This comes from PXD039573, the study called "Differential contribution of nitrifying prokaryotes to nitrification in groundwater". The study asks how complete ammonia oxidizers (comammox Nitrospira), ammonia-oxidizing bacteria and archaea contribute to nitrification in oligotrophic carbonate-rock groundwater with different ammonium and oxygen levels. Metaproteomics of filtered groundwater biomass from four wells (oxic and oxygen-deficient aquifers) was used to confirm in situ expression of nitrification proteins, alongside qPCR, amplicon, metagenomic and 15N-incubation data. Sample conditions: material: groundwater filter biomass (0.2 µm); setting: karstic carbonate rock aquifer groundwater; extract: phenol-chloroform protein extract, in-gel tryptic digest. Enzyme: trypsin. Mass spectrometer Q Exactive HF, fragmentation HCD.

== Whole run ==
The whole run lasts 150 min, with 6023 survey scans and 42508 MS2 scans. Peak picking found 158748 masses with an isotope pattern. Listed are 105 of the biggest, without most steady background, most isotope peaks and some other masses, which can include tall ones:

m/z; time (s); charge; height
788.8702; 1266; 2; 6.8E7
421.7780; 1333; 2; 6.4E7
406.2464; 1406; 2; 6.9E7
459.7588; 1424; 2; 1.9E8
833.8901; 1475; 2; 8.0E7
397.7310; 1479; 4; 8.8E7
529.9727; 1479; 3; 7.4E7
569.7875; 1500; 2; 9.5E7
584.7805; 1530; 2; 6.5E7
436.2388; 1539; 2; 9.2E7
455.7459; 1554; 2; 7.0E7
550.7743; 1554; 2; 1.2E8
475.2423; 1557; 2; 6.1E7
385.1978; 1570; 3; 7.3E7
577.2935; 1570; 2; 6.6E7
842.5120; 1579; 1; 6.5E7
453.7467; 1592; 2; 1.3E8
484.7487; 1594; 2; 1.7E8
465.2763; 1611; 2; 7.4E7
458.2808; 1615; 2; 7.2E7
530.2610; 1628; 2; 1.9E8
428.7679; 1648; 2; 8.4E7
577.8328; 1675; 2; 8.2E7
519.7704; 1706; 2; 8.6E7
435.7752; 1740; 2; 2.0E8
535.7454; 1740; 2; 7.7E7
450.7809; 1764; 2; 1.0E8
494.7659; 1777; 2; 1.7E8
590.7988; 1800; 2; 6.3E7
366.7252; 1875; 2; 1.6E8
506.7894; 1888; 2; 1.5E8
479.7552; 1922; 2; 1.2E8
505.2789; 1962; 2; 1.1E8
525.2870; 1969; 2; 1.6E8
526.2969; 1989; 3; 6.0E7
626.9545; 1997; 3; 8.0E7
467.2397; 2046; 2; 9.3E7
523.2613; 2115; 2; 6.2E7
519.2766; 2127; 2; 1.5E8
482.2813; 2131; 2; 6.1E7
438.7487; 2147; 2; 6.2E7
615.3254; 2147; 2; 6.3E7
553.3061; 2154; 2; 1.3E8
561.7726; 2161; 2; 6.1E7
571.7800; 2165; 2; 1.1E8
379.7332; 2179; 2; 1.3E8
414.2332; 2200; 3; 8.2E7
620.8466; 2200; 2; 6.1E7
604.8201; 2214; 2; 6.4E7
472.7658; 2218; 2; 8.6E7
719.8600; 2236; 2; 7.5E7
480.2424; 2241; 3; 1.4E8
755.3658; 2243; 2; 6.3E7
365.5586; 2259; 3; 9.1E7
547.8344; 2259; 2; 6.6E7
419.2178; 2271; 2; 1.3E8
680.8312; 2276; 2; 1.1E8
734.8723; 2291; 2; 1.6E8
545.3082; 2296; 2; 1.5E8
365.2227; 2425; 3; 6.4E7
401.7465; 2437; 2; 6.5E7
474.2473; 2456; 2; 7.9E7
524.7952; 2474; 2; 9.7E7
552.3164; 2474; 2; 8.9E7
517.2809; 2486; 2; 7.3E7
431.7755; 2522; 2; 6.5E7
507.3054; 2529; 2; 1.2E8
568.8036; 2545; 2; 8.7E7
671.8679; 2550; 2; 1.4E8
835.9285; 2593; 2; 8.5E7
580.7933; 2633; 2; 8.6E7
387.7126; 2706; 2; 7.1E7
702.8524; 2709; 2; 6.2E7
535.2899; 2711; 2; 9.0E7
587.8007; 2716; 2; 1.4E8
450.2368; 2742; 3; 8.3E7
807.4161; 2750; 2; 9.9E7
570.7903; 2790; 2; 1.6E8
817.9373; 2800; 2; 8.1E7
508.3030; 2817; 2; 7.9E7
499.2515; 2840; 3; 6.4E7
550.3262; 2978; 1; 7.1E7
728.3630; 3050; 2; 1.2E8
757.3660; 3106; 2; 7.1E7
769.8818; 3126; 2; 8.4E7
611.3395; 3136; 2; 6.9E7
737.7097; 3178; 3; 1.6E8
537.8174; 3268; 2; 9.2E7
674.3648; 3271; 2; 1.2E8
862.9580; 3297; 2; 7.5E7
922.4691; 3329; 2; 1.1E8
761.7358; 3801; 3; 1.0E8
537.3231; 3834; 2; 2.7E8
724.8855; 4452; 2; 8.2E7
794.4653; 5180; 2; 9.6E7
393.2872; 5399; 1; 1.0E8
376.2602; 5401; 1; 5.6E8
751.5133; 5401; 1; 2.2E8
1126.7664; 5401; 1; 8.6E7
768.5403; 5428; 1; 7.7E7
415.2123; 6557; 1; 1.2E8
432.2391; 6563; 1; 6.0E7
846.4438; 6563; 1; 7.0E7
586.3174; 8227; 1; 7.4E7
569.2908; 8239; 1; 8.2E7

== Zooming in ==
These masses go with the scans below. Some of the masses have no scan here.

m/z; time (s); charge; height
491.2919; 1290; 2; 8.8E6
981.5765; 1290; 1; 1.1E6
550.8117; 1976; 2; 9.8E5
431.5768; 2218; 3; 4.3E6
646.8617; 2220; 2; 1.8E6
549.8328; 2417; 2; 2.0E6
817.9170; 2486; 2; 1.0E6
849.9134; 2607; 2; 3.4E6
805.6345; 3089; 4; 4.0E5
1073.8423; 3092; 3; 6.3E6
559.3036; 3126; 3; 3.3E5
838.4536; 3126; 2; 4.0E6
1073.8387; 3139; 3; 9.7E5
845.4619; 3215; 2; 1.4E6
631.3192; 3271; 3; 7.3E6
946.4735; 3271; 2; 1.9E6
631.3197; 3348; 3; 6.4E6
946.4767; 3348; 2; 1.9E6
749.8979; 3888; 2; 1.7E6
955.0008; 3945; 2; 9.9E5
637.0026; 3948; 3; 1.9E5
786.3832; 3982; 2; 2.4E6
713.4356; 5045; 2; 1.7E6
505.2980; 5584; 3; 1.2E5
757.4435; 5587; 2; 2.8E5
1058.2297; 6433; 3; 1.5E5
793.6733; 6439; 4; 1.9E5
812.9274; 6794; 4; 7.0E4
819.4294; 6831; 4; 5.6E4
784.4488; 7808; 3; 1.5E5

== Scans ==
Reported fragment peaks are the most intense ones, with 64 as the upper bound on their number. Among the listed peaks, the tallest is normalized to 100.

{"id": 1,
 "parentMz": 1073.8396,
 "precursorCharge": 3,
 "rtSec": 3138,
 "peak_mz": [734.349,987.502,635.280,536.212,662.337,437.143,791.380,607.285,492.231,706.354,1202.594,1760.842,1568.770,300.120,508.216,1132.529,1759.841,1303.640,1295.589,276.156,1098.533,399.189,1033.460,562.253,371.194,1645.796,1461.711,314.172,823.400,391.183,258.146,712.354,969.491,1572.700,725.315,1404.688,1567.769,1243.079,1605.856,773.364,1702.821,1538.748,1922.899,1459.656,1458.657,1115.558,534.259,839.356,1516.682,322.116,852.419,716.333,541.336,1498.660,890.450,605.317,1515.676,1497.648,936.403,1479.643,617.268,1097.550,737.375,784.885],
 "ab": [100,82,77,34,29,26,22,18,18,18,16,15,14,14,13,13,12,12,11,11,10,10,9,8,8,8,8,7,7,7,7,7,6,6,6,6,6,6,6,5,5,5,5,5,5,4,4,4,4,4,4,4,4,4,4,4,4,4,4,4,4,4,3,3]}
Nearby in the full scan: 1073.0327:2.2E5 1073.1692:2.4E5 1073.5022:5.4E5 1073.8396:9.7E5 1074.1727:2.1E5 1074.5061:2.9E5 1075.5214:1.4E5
Marked peaks: 258.146: y2-H2O | 276.156: y2 | 300.120: PSD internal | 314.172: DVV internal | 391.183: y3 | 399.189: VPSD internal | 492.231: y4 | 562.253: PSDVY internal | 605.317: y5 | 662.337: y6 | 725.315: PSDVYY internal | 773.364: y7-H2O | 791.380: y7 | 823.400: y16^2 | 890.450: y8 | 969.491: y9-H2O | 987.502: y9 | 1097.550: y10-H2O | 1098.533: y10-NH3 | 1115.558: y10 | 1202.594: y11 | 1303.640: y12 | 1404.688: y13 | 1461.711: y14 | 1645.796: y16 | 1702.821: y17 | 1759.841: y18 | 1760.842: y18 M+1 | 1922.899: y19
Top hit: HGEDVVVPSDVYYGGPSGTTSQPVEGLTDEK [firm]

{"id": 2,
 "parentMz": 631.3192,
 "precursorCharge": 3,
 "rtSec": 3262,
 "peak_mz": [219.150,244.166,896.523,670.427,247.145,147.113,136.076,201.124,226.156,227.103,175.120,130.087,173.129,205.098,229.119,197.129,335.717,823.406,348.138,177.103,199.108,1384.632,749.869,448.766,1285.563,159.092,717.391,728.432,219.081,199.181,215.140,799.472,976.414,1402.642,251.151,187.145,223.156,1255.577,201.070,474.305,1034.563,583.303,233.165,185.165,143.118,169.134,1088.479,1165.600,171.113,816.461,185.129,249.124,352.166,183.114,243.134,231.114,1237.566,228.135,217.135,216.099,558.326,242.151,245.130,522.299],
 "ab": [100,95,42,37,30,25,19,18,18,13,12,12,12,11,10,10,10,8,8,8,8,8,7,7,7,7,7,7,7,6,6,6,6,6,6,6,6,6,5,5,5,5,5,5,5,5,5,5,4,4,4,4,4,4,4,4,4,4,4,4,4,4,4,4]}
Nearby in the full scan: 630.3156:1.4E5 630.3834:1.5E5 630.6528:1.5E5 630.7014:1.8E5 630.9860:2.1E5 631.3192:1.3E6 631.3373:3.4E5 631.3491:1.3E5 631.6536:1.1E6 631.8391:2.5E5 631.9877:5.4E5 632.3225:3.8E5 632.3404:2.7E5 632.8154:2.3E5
Marked peaks: 130.087: y1-NH3 | 143.118: GI-CO internal | 147.113: y1 | 169.134: VP-CO internal | 171.113: GI internal | 173.129: TV-CO internal | 177.103: FG-CO internal | 183.114: TV-H2O internal | 197.129: VP internal | 201.124: TV internal | 205.098: FG internal | 216.099: NT internal | 219.150: a2 | 226.156: y2-H2O | 228.135: IN internal | 244.166: y2 | 247.145: b2 | 352.166: FGF internal | 558.326: y5 | 583.303: y11^2 | 728.432: y7 | 749.869: y14^2 | 823.406: y15^2 | 1165.600: y11
Top hit: FVFGFEADNHGINTVPK [good]

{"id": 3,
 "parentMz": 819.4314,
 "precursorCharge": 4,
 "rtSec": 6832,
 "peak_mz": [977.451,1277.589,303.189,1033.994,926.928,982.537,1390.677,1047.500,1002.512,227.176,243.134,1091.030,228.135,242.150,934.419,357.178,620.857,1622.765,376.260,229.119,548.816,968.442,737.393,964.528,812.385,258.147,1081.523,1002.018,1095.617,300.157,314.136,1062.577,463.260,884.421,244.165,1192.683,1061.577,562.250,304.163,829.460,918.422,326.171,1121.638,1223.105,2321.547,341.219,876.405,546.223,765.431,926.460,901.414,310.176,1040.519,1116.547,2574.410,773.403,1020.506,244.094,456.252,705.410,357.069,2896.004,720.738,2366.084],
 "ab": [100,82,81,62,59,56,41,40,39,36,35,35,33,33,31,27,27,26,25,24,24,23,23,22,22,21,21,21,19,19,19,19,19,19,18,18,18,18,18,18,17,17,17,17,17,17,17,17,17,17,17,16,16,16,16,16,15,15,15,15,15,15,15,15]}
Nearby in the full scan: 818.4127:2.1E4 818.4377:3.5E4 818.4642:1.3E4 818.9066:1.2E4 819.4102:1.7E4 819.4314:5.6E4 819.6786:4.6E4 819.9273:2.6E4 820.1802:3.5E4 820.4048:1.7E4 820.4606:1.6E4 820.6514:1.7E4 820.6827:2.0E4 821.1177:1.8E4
Marked peaks: no assignments
Top hit: none found

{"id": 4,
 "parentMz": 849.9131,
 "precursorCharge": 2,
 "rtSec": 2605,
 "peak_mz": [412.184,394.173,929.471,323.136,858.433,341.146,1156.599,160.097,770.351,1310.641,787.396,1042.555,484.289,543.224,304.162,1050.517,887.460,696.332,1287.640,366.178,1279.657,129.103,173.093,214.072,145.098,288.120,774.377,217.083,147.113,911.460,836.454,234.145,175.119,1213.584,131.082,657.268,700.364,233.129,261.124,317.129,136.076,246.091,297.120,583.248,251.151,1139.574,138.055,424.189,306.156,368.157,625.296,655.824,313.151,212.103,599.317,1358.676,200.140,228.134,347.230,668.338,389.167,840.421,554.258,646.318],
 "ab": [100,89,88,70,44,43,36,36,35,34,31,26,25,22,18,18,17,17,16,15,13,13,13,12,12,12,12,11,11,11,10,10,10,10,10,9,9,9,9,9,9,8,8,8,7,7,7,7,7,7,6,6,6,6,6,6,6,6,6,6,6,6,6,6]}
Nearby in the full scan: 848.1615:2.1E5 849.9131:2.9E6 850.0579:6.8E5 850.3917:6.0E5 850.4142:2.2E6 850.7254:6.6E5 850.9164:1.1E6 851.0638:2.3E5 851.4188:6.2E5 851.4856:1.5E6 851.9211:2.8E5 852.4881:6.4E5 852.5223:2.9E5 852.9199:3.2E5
Marked peaks: 136.076: Y immonium | 145.098: a2 | 173.093: b2 | 175.119: y1 | 288.120: b3 | 304.162: y2 | 389.167: b4 | 646.318: y5 | 655.824: y10^2 | 774.377: y6 | 887.460: y7 | 1050.517: y8 | 1213.584: y9 | 1310.641: y10
Top hit: TADTPYYIQNLDER [good]

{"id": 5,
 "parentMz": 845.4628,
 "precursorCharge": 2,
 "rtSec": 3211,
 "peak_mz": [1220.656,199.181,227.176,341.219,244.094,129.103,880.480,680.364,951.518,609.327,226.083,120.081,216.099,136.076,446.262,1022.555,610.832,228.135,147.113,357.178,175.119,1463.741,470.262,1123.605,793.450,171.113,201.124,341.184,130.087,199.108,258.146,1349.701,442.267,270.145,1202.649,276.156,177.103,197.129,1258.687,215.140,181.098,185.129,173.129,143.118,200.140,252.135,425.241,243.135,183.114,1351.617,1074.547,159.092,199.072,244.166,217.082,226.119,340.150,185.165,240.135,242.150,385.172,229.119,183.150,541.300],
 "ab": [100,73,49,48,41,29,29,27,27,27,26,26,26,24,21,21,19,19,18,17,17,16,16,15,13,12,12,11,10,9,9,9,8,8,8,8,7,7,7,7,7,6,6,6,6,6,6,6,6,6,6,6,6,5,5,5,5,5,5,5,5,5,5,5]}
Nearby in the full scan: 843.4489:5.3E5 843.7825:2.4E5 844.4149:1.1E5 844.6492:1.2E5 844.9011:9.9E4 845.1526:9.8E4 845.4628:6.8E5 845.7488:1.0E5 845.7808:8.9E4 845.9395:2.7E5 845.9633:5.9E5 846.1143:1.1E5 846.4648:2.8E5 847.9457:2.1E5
Marked peaks: no assignments
Top hit: not identified

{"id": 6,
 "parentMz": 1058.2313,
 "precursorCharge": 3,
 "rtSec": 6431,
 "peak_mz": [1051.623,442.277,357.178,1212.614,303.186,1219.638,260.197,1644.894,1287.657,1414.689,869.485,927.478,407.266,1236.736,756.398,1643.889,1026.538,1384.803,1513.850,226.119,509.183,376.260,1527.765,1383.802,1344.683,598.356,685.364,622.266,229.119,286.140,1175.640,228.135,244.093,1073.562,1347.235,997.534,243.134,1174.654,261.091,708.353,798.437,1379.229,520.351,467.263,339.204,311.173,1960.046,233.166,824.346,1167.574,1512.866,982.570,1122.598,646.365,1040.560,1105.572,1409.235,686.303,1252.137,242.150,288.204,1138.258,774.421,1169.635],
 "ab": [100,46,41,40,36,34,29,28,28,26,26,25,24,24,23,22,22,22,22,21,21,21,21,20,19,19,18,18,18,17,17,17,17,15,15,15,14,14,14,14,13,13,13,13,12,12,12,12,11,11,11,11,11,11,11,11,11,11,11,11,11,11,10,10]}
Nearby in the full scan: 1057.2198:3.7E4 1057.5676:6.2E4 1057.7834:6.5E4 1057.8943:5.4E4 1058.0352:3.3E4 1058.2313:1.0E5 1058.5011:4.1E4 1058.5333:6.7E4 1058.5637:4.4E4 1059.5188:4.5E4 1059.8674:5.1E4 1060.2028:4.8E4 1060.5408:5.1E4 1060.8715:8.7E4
Marked peaks: 260.197: y2 | 286.140: EVG internal | 339.204: b3-NH3 | 357.178: INE internal | 407.266: y3 | 467.263: b4-H2O | 520.351: y4 | 598.356: b5 | 798.437: b7 | 927.478: b8 | 1026.538: b9 | 1051.623: y9 | 1122.598: y20^2 | 1212.614: b11 | 1236.736: y11 | 1383.802: y12 | 1384.803: y12 M+1 | 1414.689: b13 | 1527.765: b14 | 1643.889: y14 | 1644.894: y14 M+1
Top hit: KINEIAEEVGEMALMEFGKPYGTLLFLK selected as M+2 [firm]

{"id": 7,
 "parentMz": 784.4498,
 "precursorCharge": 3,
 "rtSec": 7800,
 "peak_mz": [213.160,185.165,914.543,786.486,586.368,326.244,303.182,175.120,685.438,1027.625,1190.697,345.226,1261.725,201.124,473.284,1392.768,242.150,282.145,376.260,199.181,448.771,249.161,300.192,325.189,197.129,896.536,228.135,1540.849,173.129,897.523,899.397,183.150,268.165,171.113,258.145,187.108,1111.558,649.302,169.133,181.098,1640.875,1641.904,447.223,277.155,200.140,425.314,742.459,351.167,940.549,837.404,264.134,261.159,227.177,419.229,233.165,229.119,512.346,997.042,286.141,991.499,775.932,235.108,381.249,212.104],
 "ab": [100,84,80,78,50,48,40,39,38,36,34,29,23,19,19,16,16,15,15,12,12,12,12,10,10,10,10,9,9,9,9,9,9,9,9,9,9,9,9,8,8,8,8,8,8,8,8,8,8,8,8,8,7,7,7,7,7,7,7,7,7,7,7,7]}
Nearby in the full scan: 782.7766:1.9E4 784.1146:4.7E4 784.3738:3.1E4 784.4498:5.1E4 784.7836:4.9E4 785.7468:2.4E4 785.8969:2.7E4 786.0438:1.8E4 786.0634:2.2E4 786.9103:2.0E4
Marked peaks: 171.113: GL internal | 173.129: TV-CO internal | 175.120: y1 | 185.165: a2 | 187.108: VS internal | 199.181: II-CO internal | 201.124: TV internal | 213.160: b2 | 227.177: II internal | 235.108: AY internal | 242.150: LQ internal | 249.161: YL-CO internal | 277.155: YL internal | 286.141: SPT internal | 300.192: IVS internal | 326.244: b3 | 345.226: y3 | 425.314: b4 | 447.223: PTTF internal | 448.771: y8-H2O^2 | 473.284: y4 | 512.346: b5 | 586.368: y5 | 649.302: PTTFMA internal | 685.438: y6 | 786.486: y7 | 896.536: y8-H2O | 897.523: y8-NH3 | 914.543: y8 | 940.549: b9-H2O | 1027.625: y9 | 1190.697: y10 | 1261.725: y11 | 1392.768: y12 | 1640.875: y14
Top hit: VIIVSPTTFMAYLQTVLQGLR selected as M+1 [firm]

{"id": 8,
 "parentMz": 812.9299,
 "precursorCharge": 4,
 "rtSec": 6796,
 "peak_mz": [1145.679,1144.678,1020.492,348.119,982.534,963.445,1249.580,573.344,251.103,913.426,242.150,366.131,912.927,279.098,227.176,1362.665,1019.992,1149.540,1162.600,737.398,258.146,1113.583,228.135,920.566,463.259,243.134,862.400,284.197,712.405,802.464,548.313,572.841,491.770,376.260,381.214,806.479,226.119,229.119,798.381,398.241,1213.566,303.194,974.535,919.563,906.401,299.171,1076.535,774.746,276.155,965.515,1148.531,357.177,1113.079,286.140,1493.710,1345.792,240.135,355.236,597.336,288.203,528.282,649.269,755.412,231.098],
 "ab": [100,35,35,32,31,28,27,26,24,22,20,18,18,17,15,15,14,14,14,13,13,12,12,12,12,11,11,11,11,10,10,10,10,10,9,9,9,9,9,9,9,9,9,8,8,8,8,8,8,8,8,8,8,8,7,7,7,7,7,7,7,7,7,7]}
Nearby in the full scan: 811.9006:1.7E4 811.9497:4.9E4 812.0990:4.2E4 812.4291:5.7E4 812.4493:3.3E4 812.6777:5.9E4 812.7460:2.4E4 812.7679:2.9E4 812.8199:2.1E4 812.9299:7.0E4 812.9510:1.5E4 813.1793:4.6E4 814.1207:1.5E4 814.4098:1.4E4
Marked peaks: 228.135: VAG internal | 242.150: AGL internal | 258.146: y2-H2O | 276.155: y2 | 284.197: b3 | 355.236: AGLL internal | 597.336: b6 | 649.269: y5 | 737.398: b8-H2O | 755.412: b8 | 862.400: y14^2 | 906.401: y7 | 912.927: y15^2 | 913.426: y15^2 M+1 | 963.445: y16^2 | 965.515: b11-NH3 | 982.534: b11 | 1019.992: y17^2 | 1020.492: y17^2 M+1 | 1076.535: y18^2 | 1148.531: y9 | 1149.540: y9 M+1 | 1249.580: y10 | 1362.665: y11 | 1493.710: y12
Top hit: VALQNAASVAGLLLTTETMITELKEDEEEK selected as M+2 [firm]

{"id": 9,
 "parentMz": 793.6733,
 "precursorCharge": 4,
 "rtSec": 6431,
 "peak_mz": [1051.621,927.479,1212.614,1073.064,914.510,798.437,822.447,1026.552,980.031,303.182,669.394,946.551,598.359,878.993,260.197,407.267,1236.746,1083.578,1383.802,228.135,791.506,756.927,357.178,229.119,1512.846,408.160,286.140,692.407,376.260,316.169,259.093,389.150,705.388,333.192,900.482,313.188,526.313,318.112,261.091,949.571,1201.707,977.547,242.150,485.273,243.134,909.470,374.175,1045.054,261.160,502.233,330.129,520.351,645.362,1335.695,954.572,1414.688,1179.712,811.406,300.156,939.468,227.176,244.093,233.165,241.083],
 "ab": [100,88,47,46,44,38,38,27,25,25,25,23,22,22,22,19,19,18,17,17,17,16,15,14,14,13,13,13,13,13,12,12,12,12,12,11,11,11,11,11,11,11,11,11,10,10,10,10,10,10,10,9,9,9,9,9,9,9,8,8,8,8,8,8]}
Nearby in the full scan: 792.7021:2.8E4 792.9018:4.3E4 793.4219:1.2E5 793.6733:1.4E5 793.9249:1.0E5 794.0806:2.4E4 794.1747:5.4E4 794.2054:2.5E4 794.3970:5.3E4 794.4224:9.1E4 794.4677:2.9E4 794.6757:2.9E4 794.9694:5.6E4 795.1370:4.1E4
Marked peaks: 227.176: LL internal | 228.135: IN internal | 229.119: EV internal | 233.165: LF-CO internal | 241.083: EE-H2O internal | 243.134: EI internal | 244.093: NE internal | 259.093: EE internal | 260.197: y2 | 261.091: EM internal | 261.160: LF internal | 286.140: EVG internal | 316.169: MAL internal | 318.112: GEM internal | 330.129: AEE internal | 333.192: FGK internal | 357.178: INE internal | 374.175: LME internal | 389.150: GEMA internal | 407.267: y3 | 408.160: MEF internal | 485.273: b4 | 520.351: y4 | 526.313: y9^2 | 598.359: b5 | 645.362: PYGTLL internal | 669.394: b6 | 692.407: y12^2 | 756.927: y13^2 | 791.506: y7 | 798.437: b7 | 822.447: y14^2 | 878.993: y15^2 | 909.470: b8-H2O | 914.510: y16^2 | 927.479: b8 | 954.572: y8 | 980.031: y17^2 | 1026.552: b9 | 1051.621: y9 | 1073.064: y19^2 | 1083.578: b10 | 1179.712: y10 | 1212.614: b11 | 1236.746: y11 | 1383.802: y12 | 1414.688: b13 | 1512.846: y13
Top hit: KINEIAEEVGEMALMEFGKPYGTLLFLK selected as M+1 [firm]

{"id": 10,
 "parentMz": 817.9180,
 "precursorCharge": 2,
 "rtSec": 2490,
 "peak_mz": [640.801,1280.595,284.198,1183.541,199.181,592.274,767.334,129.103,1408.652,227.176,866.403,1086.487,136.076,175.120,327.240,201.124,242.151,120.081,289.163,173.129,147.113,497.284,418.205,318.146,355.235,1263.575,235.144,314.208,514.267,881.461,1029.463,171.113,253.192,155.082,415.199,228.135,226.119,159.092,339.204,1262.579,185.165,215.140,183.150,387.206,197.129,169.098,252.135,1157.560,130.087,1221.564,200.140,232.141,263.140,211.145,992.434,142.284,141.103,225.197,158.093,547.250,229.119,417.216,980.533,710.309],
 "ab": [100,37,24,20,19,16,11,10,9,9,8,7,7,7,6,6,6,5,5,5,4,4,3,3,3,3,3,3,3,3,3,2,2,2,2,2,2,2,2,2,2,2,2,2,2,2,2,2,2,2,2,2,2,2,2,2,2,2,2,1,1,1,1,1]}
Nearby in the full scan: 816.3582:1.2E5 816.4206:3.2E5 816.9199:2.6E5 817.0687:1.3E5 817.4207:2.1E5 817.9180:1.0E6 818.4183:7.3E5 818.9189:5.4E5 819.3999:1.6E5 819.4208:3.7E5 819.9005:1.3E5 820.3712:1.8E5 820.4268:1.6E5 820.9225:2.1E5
Marked peaks: 136.076: Y immonium | 141.103: AP-CO internal | 155.082: PG internal | 158.093: y1-NH3 | 169.098: AP internal | 171.113: IG internal | 175.120: y1 | 199.181: a2 | 226.119: GAP internal | 227.176: b2 | 232.141: y2 | 235.144: YV-CO internal | 242.151: IGA internal | 252.135: PPG internal | 263.140: YV internal | 284.198: b3 | 289.163: y3 | 318.146: PGY internal | 327.240: a4 | 339.204: IGAP internal | 355.235: b4 | 415.199: PPGY internal | 417.216: PGYV internal | 418.205: y4 | 514.267: PPGYV internal | 547.250: y5 | 592.274: y11^2 | 640.801: y12^2 | 710.309: y6 | 767.334: y7 | 866.403: y8 | 1029.463: y9 | 1086.487: y10 | 1183.541: y11 | 1262.579: y12-H2O | 1263.575: y12-NH3 | 1280.595: y12 | 1408.652: y14
Top hit: LIGAPPGYVGYEEGGR [firm]

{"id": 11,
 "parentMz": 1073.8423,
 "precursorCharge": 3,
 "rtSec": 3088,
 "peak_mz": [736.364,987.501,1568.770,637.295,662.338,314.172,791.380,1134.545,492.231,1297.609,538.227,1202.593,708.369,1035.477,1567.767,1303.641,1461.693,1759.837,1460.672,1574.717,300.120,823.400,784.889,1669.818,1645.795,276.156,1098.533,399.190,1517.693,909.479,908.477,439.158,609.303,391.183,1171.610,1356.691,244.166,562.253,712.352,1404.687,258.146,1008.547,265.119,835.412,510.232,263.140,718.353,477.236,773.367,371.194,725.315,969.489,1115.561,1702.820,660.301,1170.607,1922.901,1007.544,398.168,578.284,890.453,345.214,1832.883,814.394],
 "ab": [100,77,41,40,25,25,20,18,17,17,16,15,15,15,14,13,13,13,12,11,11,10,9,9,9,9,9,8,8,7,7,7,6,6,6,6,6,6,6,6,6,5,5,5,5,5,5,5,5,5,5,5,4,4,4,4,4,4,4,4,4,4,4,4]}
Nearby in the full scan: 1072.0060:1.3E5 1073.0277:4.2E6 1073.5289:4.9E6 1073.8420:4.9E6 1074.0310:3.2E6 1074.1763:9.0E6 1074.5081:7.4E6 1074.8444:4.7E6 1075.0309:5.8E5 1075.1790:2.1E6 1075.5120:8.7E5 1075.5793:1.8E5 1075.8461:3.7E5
Same precursor as scan 1. Recurring here: scan 1's y11, y12, y13, y16, y16^2, y17, y18 and y19.
Marked peaks: 258.146: y2-H2O | 263.140: VY internal | 276.156: y2 | 300.120: PSD internal | 314.172: DVV internal | 391.183: y3 | 399.190: VPSD internal | 439.158: b4 | 492.231: y4 | 510.232: a5 | 538.227: b5 | 562.253: PSDVY internal | 609.303: a6 | 637.295: b6 | 662.338: y6 | 708.369: a7 | 718.353: b7-H2O | 725.315: PSDVYY internal | 736.364: b7 | 773.367: y7-H2O | 791.380: y7 | 814.394: y16-H2O^2 | 823.400: y16^2 | 890.453: y8 | 969.489: y9-H2O | 987.501: y9 | 1035.477: b10 | 1098.533: y10-NH3 | 1115.561: y10 | 1134.545: b11 | 1202.593: y11 | 1297.609: b12 | 1303.641: y12 | 1404.687: y13 | 1460.672: b13 | 1517.693: b14 | 1574.717: b15 | 1645.795: y16 | 1702.820: y17 | 1759.837: y18 | 1922.901: y19
Top hit: HGEDVVVPSDVYYGGPSGTTSQPVEGLTDEK [firm]

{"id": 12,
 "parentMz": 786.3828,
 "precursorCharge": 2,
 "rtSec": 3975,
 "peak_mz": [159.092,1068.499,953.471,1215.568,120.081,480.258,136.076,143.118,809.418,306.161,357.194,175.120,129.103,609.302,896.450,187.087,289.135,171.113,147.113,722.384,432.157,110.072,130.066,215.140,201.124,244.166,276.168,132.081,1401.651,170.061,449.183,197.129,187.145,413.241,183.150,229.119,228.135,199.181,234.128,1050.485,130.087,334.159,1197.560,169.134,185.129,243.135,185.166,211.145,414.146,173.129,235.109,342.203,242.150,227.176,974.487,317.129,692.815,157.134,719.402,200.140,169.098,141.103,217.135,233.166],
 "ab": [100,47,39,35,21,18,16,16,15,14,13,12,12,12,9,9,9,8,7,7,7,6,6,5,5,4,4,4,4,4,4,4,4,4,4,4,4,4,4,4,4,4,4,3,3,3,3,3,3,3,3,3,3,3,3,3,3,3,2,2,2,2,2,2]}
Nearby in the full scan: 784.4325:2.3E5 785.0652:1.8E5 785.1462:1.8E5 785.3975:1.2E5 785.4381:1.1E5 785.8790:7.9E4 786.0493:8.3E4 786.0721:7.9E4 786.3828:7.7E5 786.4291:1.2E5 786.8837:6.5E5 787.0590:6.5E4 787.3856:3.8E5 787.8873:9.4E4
Marked peaks: 120.081: F immonium | 143.118: a2 | 159.092: W immonium | 171.113: b2 | 173.129: SI-CO internal | 175.120: y1 | 201.124: SI internal | 215.140: IE-CO internal | 243.135: IE internal | 276.168: y2 | 306.161: WF-CO internal | 334.159: WF internal | 357.194: b3 | 449.183: WFD internal | 480.258: y4 | 609.302: y5 | 692.815: y12-NH3^2 | 722.384: y6 | 809.418: y7 | 896.450: y8 | 953.471: y9 | 1050.485: y10-H2O | 1068.499: y10 | 1197.560: y11-H2O | 1215.568: y11 | 1401.651: y12
Top hit: GIWFDGSSIEGFTR [firm]

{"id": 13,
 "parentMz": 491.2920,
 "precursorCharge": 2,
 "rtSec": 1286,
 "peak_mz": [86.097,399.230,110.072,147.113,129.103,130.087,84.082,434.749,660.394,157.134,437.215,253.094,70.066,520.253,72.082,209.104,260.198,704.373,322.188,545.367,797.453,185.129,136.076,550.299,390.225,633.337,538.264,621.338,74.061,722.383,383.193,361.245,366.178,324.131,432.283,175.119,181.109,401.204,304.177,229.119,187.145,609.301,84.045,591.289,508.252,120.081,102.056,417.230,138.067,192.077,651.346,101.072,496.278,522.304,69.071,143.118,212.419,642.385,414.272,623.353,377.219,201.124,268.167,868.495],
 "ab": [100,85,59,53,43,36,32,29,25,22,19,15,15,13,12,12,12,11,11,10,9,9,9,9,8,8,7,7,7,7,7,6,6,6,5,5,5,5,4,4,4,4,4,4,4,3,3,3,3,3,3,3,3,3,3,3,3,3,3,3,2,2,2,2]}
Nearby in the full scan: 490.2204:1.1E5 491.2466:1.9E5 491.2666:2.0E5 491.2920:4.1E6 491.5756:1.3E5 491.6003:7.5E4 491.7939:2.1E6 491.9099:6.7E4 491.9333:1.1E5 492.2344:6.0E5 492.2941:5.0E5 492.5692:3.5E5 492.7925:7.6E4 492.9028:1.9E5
Marked peaks: 74.061: T immonium | 84.082: K-NH3 immonium | 86.097: L/I immonium | 110.072: H immonium | 129.103: y1-H2O | 130.087: y1-NH3 | 147.113: y1 | 157.134: a2 | 181.109: AH-CO internal | 185.129: b2 | 201.124: DI-CO internal | 209.104: AH internal | 229.119: DI internal | 253.094: HD internal | 260.198: y2 | 304.177: b3-H2O | 322.188: b3 | 324.131: AHD internal | 361.245: y3 | 366.178: HDI internal | 390.225: y7-H2O^2 | 399.230: y7^2 | 401.204: DIAT internal | 414.272: y4-H2O | 432.283: y4 | 434.749: y8^2 | 437.215: b4 | 522.304: a5 | 545.367: y5 | 550.299: b5 | 621.338: b6 | 642.385: y6-H2O | 660.394: y6 | 704.373: b7-H2O | 722.383: b7 | 797.453: y7 | 868.495: y8
Top hit: LAHDIATIK [firm]

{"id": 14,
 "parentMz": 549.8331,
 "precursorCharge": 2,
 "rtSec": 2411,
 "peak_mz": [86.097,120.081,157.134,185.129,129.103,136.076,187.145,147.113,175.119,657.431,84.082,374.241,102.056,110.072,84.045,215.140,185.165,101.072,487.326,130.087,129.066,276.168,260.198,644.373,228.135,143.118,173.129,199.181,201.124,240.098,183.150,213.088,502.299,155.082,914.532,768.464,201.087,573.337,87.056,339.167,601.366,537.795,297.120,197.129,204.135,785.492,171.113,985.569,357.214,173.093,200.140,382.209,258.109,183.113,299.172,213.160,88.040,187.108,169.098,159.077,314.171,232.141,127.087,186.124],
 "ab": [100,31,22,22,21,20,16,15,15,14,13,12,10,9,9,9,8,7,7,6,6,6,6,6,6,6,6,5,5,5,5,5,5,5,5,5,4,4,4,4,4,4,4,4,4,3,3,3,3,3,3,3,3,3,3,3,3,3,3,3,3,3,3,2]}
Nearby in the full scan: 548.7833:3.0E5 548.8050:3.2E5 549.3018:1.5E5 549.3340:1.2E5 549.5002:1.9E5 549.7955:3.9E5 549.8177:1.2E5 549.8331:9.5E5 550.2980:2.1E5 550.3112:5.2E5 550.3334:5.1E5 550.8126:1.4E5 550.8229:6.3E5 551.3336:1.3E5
Marked peaks: 84.045: E-H2O immonium | 84.082: K-NH3 immonium | 86.097: L/I immonium | 87.056: N immonium | 101.072: Q immonium | 102.056: E immonium | 129.103: y1-H2O | 130.087: y1-NH3 | 143.118: GL-CO internal | 147.113: y1 | 157.134: a2 | 171.113: GL internal | 173.093: AE-CO internal | 185.129: b2 | 200.140: IN-CO internal | 201.087: AE internal | 228.135: IN internal | 240.098: EQ-H2O internal | 258.109: EQ internal | 260.198: y2 | 299.172: QGL internal | 314.171: b3 | 357.214: y3-NH3 | 374.241: y3 | 487.326: y4 | 657.431: y6 | 768.464: y7-NH3 | 785.492: y7 | 914.532: y8 | 985.569: y9
Top hit: LAEQGLINLK [firm]

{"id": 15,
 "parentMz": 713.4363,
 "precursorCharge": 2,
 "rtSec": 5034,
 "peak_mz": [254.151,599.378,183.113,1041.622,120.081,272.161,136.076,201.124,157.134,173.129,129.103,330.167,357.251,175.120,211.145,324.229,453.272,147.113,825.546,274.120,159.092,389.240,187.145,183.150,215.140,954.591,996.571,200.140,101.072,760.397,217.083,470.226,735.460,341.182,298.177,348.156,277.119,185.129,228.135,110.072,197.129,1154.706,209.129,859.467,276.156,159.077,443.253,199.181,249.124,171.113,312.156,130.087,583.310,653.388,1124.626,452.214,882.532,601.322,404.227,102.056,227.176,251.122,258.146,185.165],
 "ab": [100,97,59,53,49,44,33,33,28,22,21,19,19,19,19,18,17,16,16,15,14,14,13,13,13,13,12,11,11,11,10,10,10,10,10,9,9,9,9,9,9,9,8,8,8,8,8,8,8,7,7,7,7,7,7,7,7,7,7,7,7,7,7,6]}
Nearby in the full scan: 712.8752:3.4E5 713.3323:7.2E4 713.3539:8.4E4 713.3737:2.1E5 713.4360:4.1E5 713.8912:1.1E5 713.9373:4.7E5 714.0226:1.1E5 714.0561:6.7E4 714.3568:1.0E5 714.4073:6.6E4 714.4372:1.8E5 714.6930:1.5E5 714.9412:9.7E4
Marked peaks: 102.056: E immonium | 129.103: y1-H2O | 130.087: y1-NH3 | 147.113: y1 | 157.134: AI-CO internal | 159.077: SA internal | 173.129: a2 | 183.113: b2-H2O | 183.150: LP-CO internal | 185.129: AI internal | 199.181: IL-CO internal | 201.124: b2 | 211.145: LP internal | 217.083: SE internal | 227.176: IL internal | 254.151: b3-H2O | 258.146: y2-H2O | 272.161: b3 | 276.156: y2 | 312.156: ISE-H2O internal | 324.229: ILP internal | 330.167: ISE internal | 389.240: y3 | 443.253: ISEI internal | 453.272: EILP internal | 583.310: b6-H2O | 599.378: y5 | 601.322: b6 | 825.546: y7 | 954.591: y8 | 1041.622: y9 | 1154.706: y10
Top hit: ISAISEILPLLEK [firm]

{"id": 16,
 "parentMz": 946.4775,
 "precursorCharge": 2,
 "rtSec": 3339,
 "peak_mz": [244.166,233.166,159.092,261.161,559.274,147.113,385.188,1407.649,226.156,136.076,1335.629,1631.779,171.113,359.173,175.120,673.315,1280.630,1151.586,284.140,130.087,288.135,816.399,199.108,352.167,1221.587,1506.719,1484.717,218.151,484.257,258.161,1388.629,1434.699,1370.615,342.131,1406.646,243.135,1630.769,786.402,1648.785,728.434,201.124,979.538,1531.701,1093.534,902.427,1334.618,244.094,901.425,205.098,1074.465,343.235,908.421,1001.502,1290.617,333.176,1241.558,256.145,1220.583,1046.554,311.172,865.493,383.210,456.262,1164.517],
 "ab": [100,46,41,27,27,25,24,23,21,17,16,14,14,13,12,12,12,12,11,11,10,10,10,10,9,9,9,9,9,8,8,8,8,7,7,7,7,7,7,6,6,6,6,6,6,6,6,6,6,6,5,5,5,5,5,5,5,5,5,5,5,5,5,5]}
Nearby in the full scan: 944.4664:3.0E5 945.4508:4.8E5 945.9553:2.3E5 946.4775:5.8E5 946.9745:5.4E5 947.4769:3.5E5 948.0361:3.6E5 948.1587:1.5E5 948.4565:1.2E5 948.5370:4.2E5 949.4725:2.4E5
Same neutral mass as scan 2, in a different charge state. Shared peaks include that scan's y1, y2 and y7.
Marked peaks: 130.087: y1-NH3 | 147.113: y1 | 226.156: y2-H2O | 244.166: y2 | 343.235: y3 | 352.167: FGF internal | 728.434: y7 | 865.493: y8 | 979.538: y9 | 1164.517: b10 | 1334.618: b12 | 1531.701: b14-H2O | 1630.769: b15-H2O | 1648.785: b15
Top hit: FVFGFEADNHGINTVPK [good]

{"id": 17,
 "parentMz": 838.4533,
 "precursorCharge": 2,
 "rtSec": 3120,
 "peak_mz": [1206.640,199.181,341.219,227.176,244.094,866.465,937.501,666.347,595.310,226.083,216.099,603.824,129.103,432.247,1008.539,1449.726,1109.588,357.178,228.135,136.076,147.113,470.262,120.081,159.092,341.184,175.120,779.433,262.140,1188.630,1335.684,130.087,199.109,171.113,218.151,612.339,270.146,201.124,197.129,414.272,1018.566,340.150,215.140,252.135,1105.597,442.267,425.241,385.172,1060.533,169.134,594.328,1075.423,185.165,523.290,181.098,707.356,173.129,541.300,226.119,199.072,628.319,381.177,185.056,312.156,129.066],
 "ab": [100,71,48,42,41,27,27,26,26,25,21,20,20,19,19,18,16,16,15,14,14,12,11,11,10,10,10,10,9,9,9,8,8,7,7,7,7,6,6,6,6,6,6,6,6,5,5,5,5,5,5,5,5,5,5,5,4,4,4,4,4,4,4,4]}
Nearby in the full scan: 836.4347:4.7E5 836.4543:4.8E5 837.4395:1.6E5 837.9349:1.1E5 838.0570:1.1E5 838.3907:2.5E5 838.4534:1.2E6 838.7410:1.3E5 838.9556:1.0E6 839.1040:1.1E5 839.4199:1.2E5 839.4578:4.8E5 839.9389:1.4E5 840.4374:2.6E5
Marked peaks: 129.103: y1-H2O | 130.087: y1-NH3 | 136.076: Y immonium | 147.113: y1 | 171.113: GL internal | 173.129: SL-CO internal | 181.098: PT-H2O internal | 199.109: PT internal | 199.181: a2 | 201.124: SL internal | 216.099: NE-CO internal | 226.083: NE-H2O internal | 227.176: b2 | 228.135: IN internal | 244.094: NE internal | 252.135: PTA-H2O internal | 262.140: y2 | 270.146: PTA internal | 341.184: PTAA internal | 341.219: b3 | 357.178: INE internal | 432.247: y4 | 442.267: a4 | 470.262: b4 | 541.300: PTAASL internal | 595.310: y5 | 603.824: y12^2 | 666.347: y6 | 779.433: y7 | 866.465: y8 | 937.501: y9 | 1008.539: y10 | 1109.588: y11 | 1188.630: y12-H2O | 1206.640: y12 | 1335.684: y13 | 1449.726: y14
Top hit: IINEPTAASLAYGLDK [firm]

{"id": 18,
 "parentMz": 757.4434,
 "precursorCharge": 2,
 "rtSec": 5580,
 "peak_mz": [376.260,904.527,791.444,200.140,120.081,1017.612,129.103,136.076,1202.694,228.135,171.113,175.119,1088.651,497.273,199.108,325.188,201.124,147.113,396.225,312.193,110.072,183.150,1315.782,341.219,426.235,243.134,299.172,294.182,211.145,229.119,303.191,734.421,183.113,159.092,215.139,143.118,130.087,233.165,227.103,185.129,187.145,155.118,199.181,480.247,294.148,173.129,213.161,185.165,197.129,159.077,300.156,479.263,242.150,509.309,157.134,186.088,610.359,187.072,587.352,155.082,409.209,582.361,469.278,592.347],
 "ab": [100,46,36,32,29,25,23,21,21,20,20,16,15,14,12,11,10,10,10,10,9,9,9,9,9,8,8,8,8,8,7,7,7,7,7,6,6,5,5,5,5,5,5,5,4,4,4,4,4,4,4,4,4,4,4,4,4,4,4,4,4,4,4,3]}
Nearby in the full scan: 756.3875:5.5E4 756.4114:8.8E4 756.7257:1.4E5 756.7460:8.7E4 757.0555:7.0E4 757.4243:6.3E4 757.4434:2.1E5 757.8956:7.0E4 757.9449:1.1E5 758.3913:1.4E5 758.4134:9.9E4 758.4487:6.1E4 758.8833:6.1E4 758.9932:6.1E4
Marked peaks: 120.081: F immonium | 157.134: AI-CO internal | 171.113: a2 | 175.119: y1 | 183.150: PL-CO internal | 185.129: AI internal | 185.165: VL-CO internal | 186.088: NA internal | 199.108: b2 | 200.140: LN-CO internal | 201.124: EV-CO internal | 211.145: PL internal | 213.161: VL internal | 228.135: LN internal | 229.119: EV internal | 294.182: b3-H2O | 299.172: LNA internal | 300.156: AEV internal | 312.193: b3 | 325.188: PLN internal | 396.225: y7^2 | 409.209: b4-NH3 | 426.235: b4 | 469.278: a5 | 479.263: b5-H2O | 480.247: b5-NH3 | 497.273: b5 | 509.309: y9^2 | 582.361: a6 | 587.352: y5 | 592.347: b6-H2O | 610.359: b6 | 734.421: y6 | 791.444: y7 | 904.527: y8 | 1017.612: y9 | 1088.651: y10 | 1202.694: y11 | 1315.782: y12
Top hit: TPLNAIIGFAEVLR [firm]

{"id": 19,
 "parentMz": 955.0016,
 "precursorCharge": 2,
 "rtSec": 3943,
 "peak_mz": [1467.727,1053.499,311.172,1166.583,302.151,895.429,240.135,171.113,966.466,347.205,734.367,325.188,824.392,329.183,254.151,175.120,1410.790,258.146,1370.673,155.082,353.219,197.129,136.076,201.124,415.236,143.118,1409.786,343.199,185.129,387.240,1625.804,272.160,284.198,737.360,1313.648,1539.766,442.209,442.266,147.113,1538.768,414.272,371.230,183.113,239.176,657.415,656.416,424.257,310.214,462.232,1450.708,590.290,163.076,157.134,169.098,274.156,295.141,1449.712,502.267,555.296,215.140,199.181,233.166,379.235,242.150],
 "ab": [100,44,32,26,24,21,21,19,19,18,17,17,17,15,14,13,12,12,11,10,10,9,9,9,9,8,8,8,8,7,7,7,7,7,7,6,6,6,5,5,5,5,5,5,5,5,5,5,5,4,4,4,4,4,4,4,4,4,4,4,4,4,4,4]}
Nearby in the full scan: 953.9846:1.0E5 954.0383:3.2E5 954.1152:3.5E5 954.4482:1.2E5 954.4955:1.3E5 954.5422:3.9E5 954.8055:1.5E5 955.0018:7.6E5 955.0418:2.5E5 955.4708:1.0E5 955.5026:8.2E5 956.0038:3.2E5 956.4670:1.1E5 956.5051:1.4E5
Marked peaks: 143.118: a2 | 155.082: PG internal | 157.134: AL-CO internal | 169.098: AP internal | 171.113: b2 | 175.120: y1 | 183.113: LS-H2O internal | 185.129: AL internal | 201.124: LS internal | 254.151: ALS-H2O internal | 272.160: ALS internal | 284.198: b3 | 302.151: PGF internal | 343.199: ALSA internal | 347.205: y3 | 353.219: b4-H2O | 371.230: b4 | 414.272: a5 | 415.236: PGFL internal | 424.257: b5-H2O | 442.266: b5 | 462.232: y4 | 502.267: PGFLS internal | 590.290: y5 | 734.367: y14^2 | 737.360: y6 | 824.392: y7 | 895.429: y8 | 966.466: y9 | 1053.499: y10 | 1166.583: y11 | 1313.648: y12 | 1370.673: y13 | 1449.712: y14-H2O | 1450.708: y14-NH3 | 1467.727: y14 | 1538.768: y15 | 1539.766: y15 M+1 | 1625.804: y16
Top hit: VALSAPGFLSAASFQDTAR [firm]

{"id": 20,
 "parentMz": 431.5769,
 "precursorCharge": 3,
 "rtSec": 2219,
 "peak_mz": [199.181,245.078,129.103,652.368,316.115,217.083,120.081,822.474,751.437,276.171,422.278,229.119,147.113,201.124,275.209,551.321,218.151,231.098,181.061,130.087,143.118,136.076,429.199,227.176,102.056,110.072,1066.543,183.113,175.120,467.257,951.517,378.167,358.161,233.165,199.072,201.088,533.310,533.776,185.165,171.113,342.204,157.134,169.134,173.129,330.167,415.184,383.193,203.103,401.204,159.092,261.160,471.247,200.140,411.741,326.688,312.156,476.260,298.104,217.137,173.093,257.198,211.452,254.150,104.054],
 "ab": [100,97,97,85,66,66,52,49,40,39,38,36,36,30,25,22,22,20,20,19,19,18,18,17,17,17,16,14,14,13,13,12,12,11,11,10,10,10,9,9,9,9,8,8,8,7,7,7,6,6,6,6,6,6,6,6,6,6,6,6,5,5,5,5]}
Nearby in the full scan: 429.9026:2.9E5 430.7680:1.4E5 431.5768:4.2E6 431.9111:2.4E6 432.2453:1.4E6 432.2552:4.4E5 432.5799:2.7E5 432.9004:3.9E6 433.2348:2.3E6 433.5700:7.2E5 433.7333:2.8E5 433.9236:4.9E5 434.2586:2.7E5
Marked peaks: 102.056: E immonium | 120.081: F immonium | 129.103: y1-H2O | 130.087: y1-NH3 | 147.113: y1 | 199.181: a2 | 227.176: b2 | 257.198: y2-H2O | 275.209: y2 | 298.104: DEA-H2O internal | 312.156: LSE-H2O internal | 316.115: DEA internal | 330.167: LSE internal | 342.204: b3 | 358.161: LDE internal | 401.204: EALS internal | 411.741: y7^2 | 422.278: y3 | 429.199: LDEA internal | 467.257: y8-H2O^2 | 471.247: b4 | 476.260: y8^2 | 533.310: y4-H2O | 533.776: y9^2 | 551.321: y4 | 751.437: y6 | 822.474: y7 | 951.517: y8 | 1066.543: y9
Top hit: LLDEALSEFKK [good]

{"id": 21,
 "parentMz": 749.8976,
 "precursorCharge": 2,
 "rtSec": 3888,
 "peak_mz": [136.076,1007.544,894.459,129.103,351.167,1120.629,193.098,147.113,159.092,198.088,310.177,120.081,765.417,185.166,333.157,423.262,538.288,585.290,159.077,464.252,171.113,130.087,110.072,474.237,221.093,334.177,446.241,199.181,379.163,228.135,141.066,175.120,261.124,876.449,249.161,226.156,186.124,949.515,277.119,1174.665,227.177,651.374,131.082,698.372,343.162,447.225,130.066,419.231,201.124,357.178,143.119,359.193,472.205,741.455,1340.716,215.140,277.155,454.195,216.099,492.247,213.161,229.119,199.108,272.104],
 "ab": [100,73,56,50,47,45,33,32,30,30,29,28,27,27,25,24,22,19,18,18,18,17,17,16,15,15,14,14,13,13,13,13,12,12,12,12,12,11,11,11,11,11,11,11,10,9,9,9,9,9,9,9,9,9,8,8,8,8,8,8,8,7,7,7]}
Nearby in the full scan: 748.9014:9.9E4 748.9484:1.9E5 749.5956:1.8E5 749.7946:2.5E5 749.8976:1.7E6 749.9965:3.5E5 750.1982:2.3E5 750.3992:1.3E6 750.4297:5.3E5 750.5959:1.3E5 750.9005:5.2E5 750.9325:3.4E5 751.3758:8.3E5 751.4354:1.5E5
Marked peaks: 129.103: y1-H2O | 130.087: y1-NH3 | 131.082: a2 | 136.076: Y immonium | 141.066: b2-H2O | 147.113: y1 | 159.077: b2 | 193.098: GY-CO internal | 198.088: b3-H2O | 199.181: LL-CO internal | 201.124: LD-CO internal | 216.099: b3 | 221.093: GY internal | 227.177: LL internal | 228.135: NL internal | 229.119: LD internal | 249.161: YL-CO internal | 277.155: YL internal | 310.177: y2 | 334.177: GYL internal | 343.162: NLD internal | 351.167: a4 | 357.178: LEN internal | 379.163: b4 | 423.262: y3 | 464.252: a5 | 472.205: ENLD internal | 474.237: b5-H2O | 492.247: b5 | 538.288: y4 | 651.374: y5 | 765.417: y6 | 876.449: y7-H2O | 894.459: y7 | 1007.544: y8 | 1120.629: y9 | 1340.716: y11
Top hit: GTGYLLENLDLYK [firm]

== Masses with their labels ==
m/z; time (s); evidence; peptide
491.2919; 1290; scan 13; LAHDIATIK
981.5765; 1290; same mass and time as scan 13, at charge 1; LAHDIATIK
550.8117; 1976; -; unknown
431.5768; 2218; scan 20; LLDEALSEFKK
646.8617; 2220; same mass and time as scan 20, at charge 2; LLDEALSEFKK
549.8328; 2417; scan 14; LAEQGLINLK
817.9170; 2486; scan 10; LIGAPPGYVGYEEGGR
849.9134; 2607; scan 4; TADTPYYIQNLDER
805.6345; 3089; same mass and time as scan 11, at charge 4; HGEDVVVPSDVYYGGPSGTTSQPVEGLTDEK
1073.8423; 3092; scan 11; HGEDVVVPSDVYYGGPSGTTSQPVEGLTDEK
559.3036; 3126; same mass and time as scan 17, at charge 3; IINEPTAASLAYGLDK
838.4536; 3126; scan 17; IINEPTAASLAYGLDK
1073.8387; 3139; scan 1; HGEDVVVPSDVYYGGPSGTTSQPVEGLTDEK
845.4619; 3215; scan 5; unknown
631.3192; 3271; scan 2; FVFGFEADNHGINTVPK
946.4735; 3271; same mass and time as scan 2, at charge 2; FVFGFEADNHGINTVPK
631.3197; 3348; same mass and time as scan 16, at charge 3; FVFGFEADNHGINTVPK
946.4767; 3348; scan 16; FVFGFEADNHGINTVPK
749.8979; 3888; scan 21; GTGYLLENLDLYK
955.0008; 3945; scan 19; VALSAPGFLSAASFQDTAR
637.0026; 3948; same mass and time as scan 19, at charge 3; VALSAPGFLSAASFQDTAR
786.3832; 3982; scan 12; GIWFDGSSIEGFTR
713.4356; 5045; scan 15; ISAISEILPLLEK
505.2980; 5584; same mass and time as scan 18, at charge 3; TPLNAIIGFAEVLR
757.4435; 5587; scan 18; TPLNAIIGFAEVLR
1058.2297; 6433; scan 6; KINEIAEEVGEMALMEFGKPYGTLLFLK selected as M+2
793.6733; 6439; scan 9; KINEIAEEVGEMALMEFGKPYGTLLFLK selected as M+1
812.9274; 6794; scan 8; VALQNAASVAGLLLTTETMITELKEDEEEK selected as M+2
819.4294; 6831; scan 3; unknown
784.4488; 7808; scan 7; VIIVSPTTFMAYLQTVLQGLR selected as M+1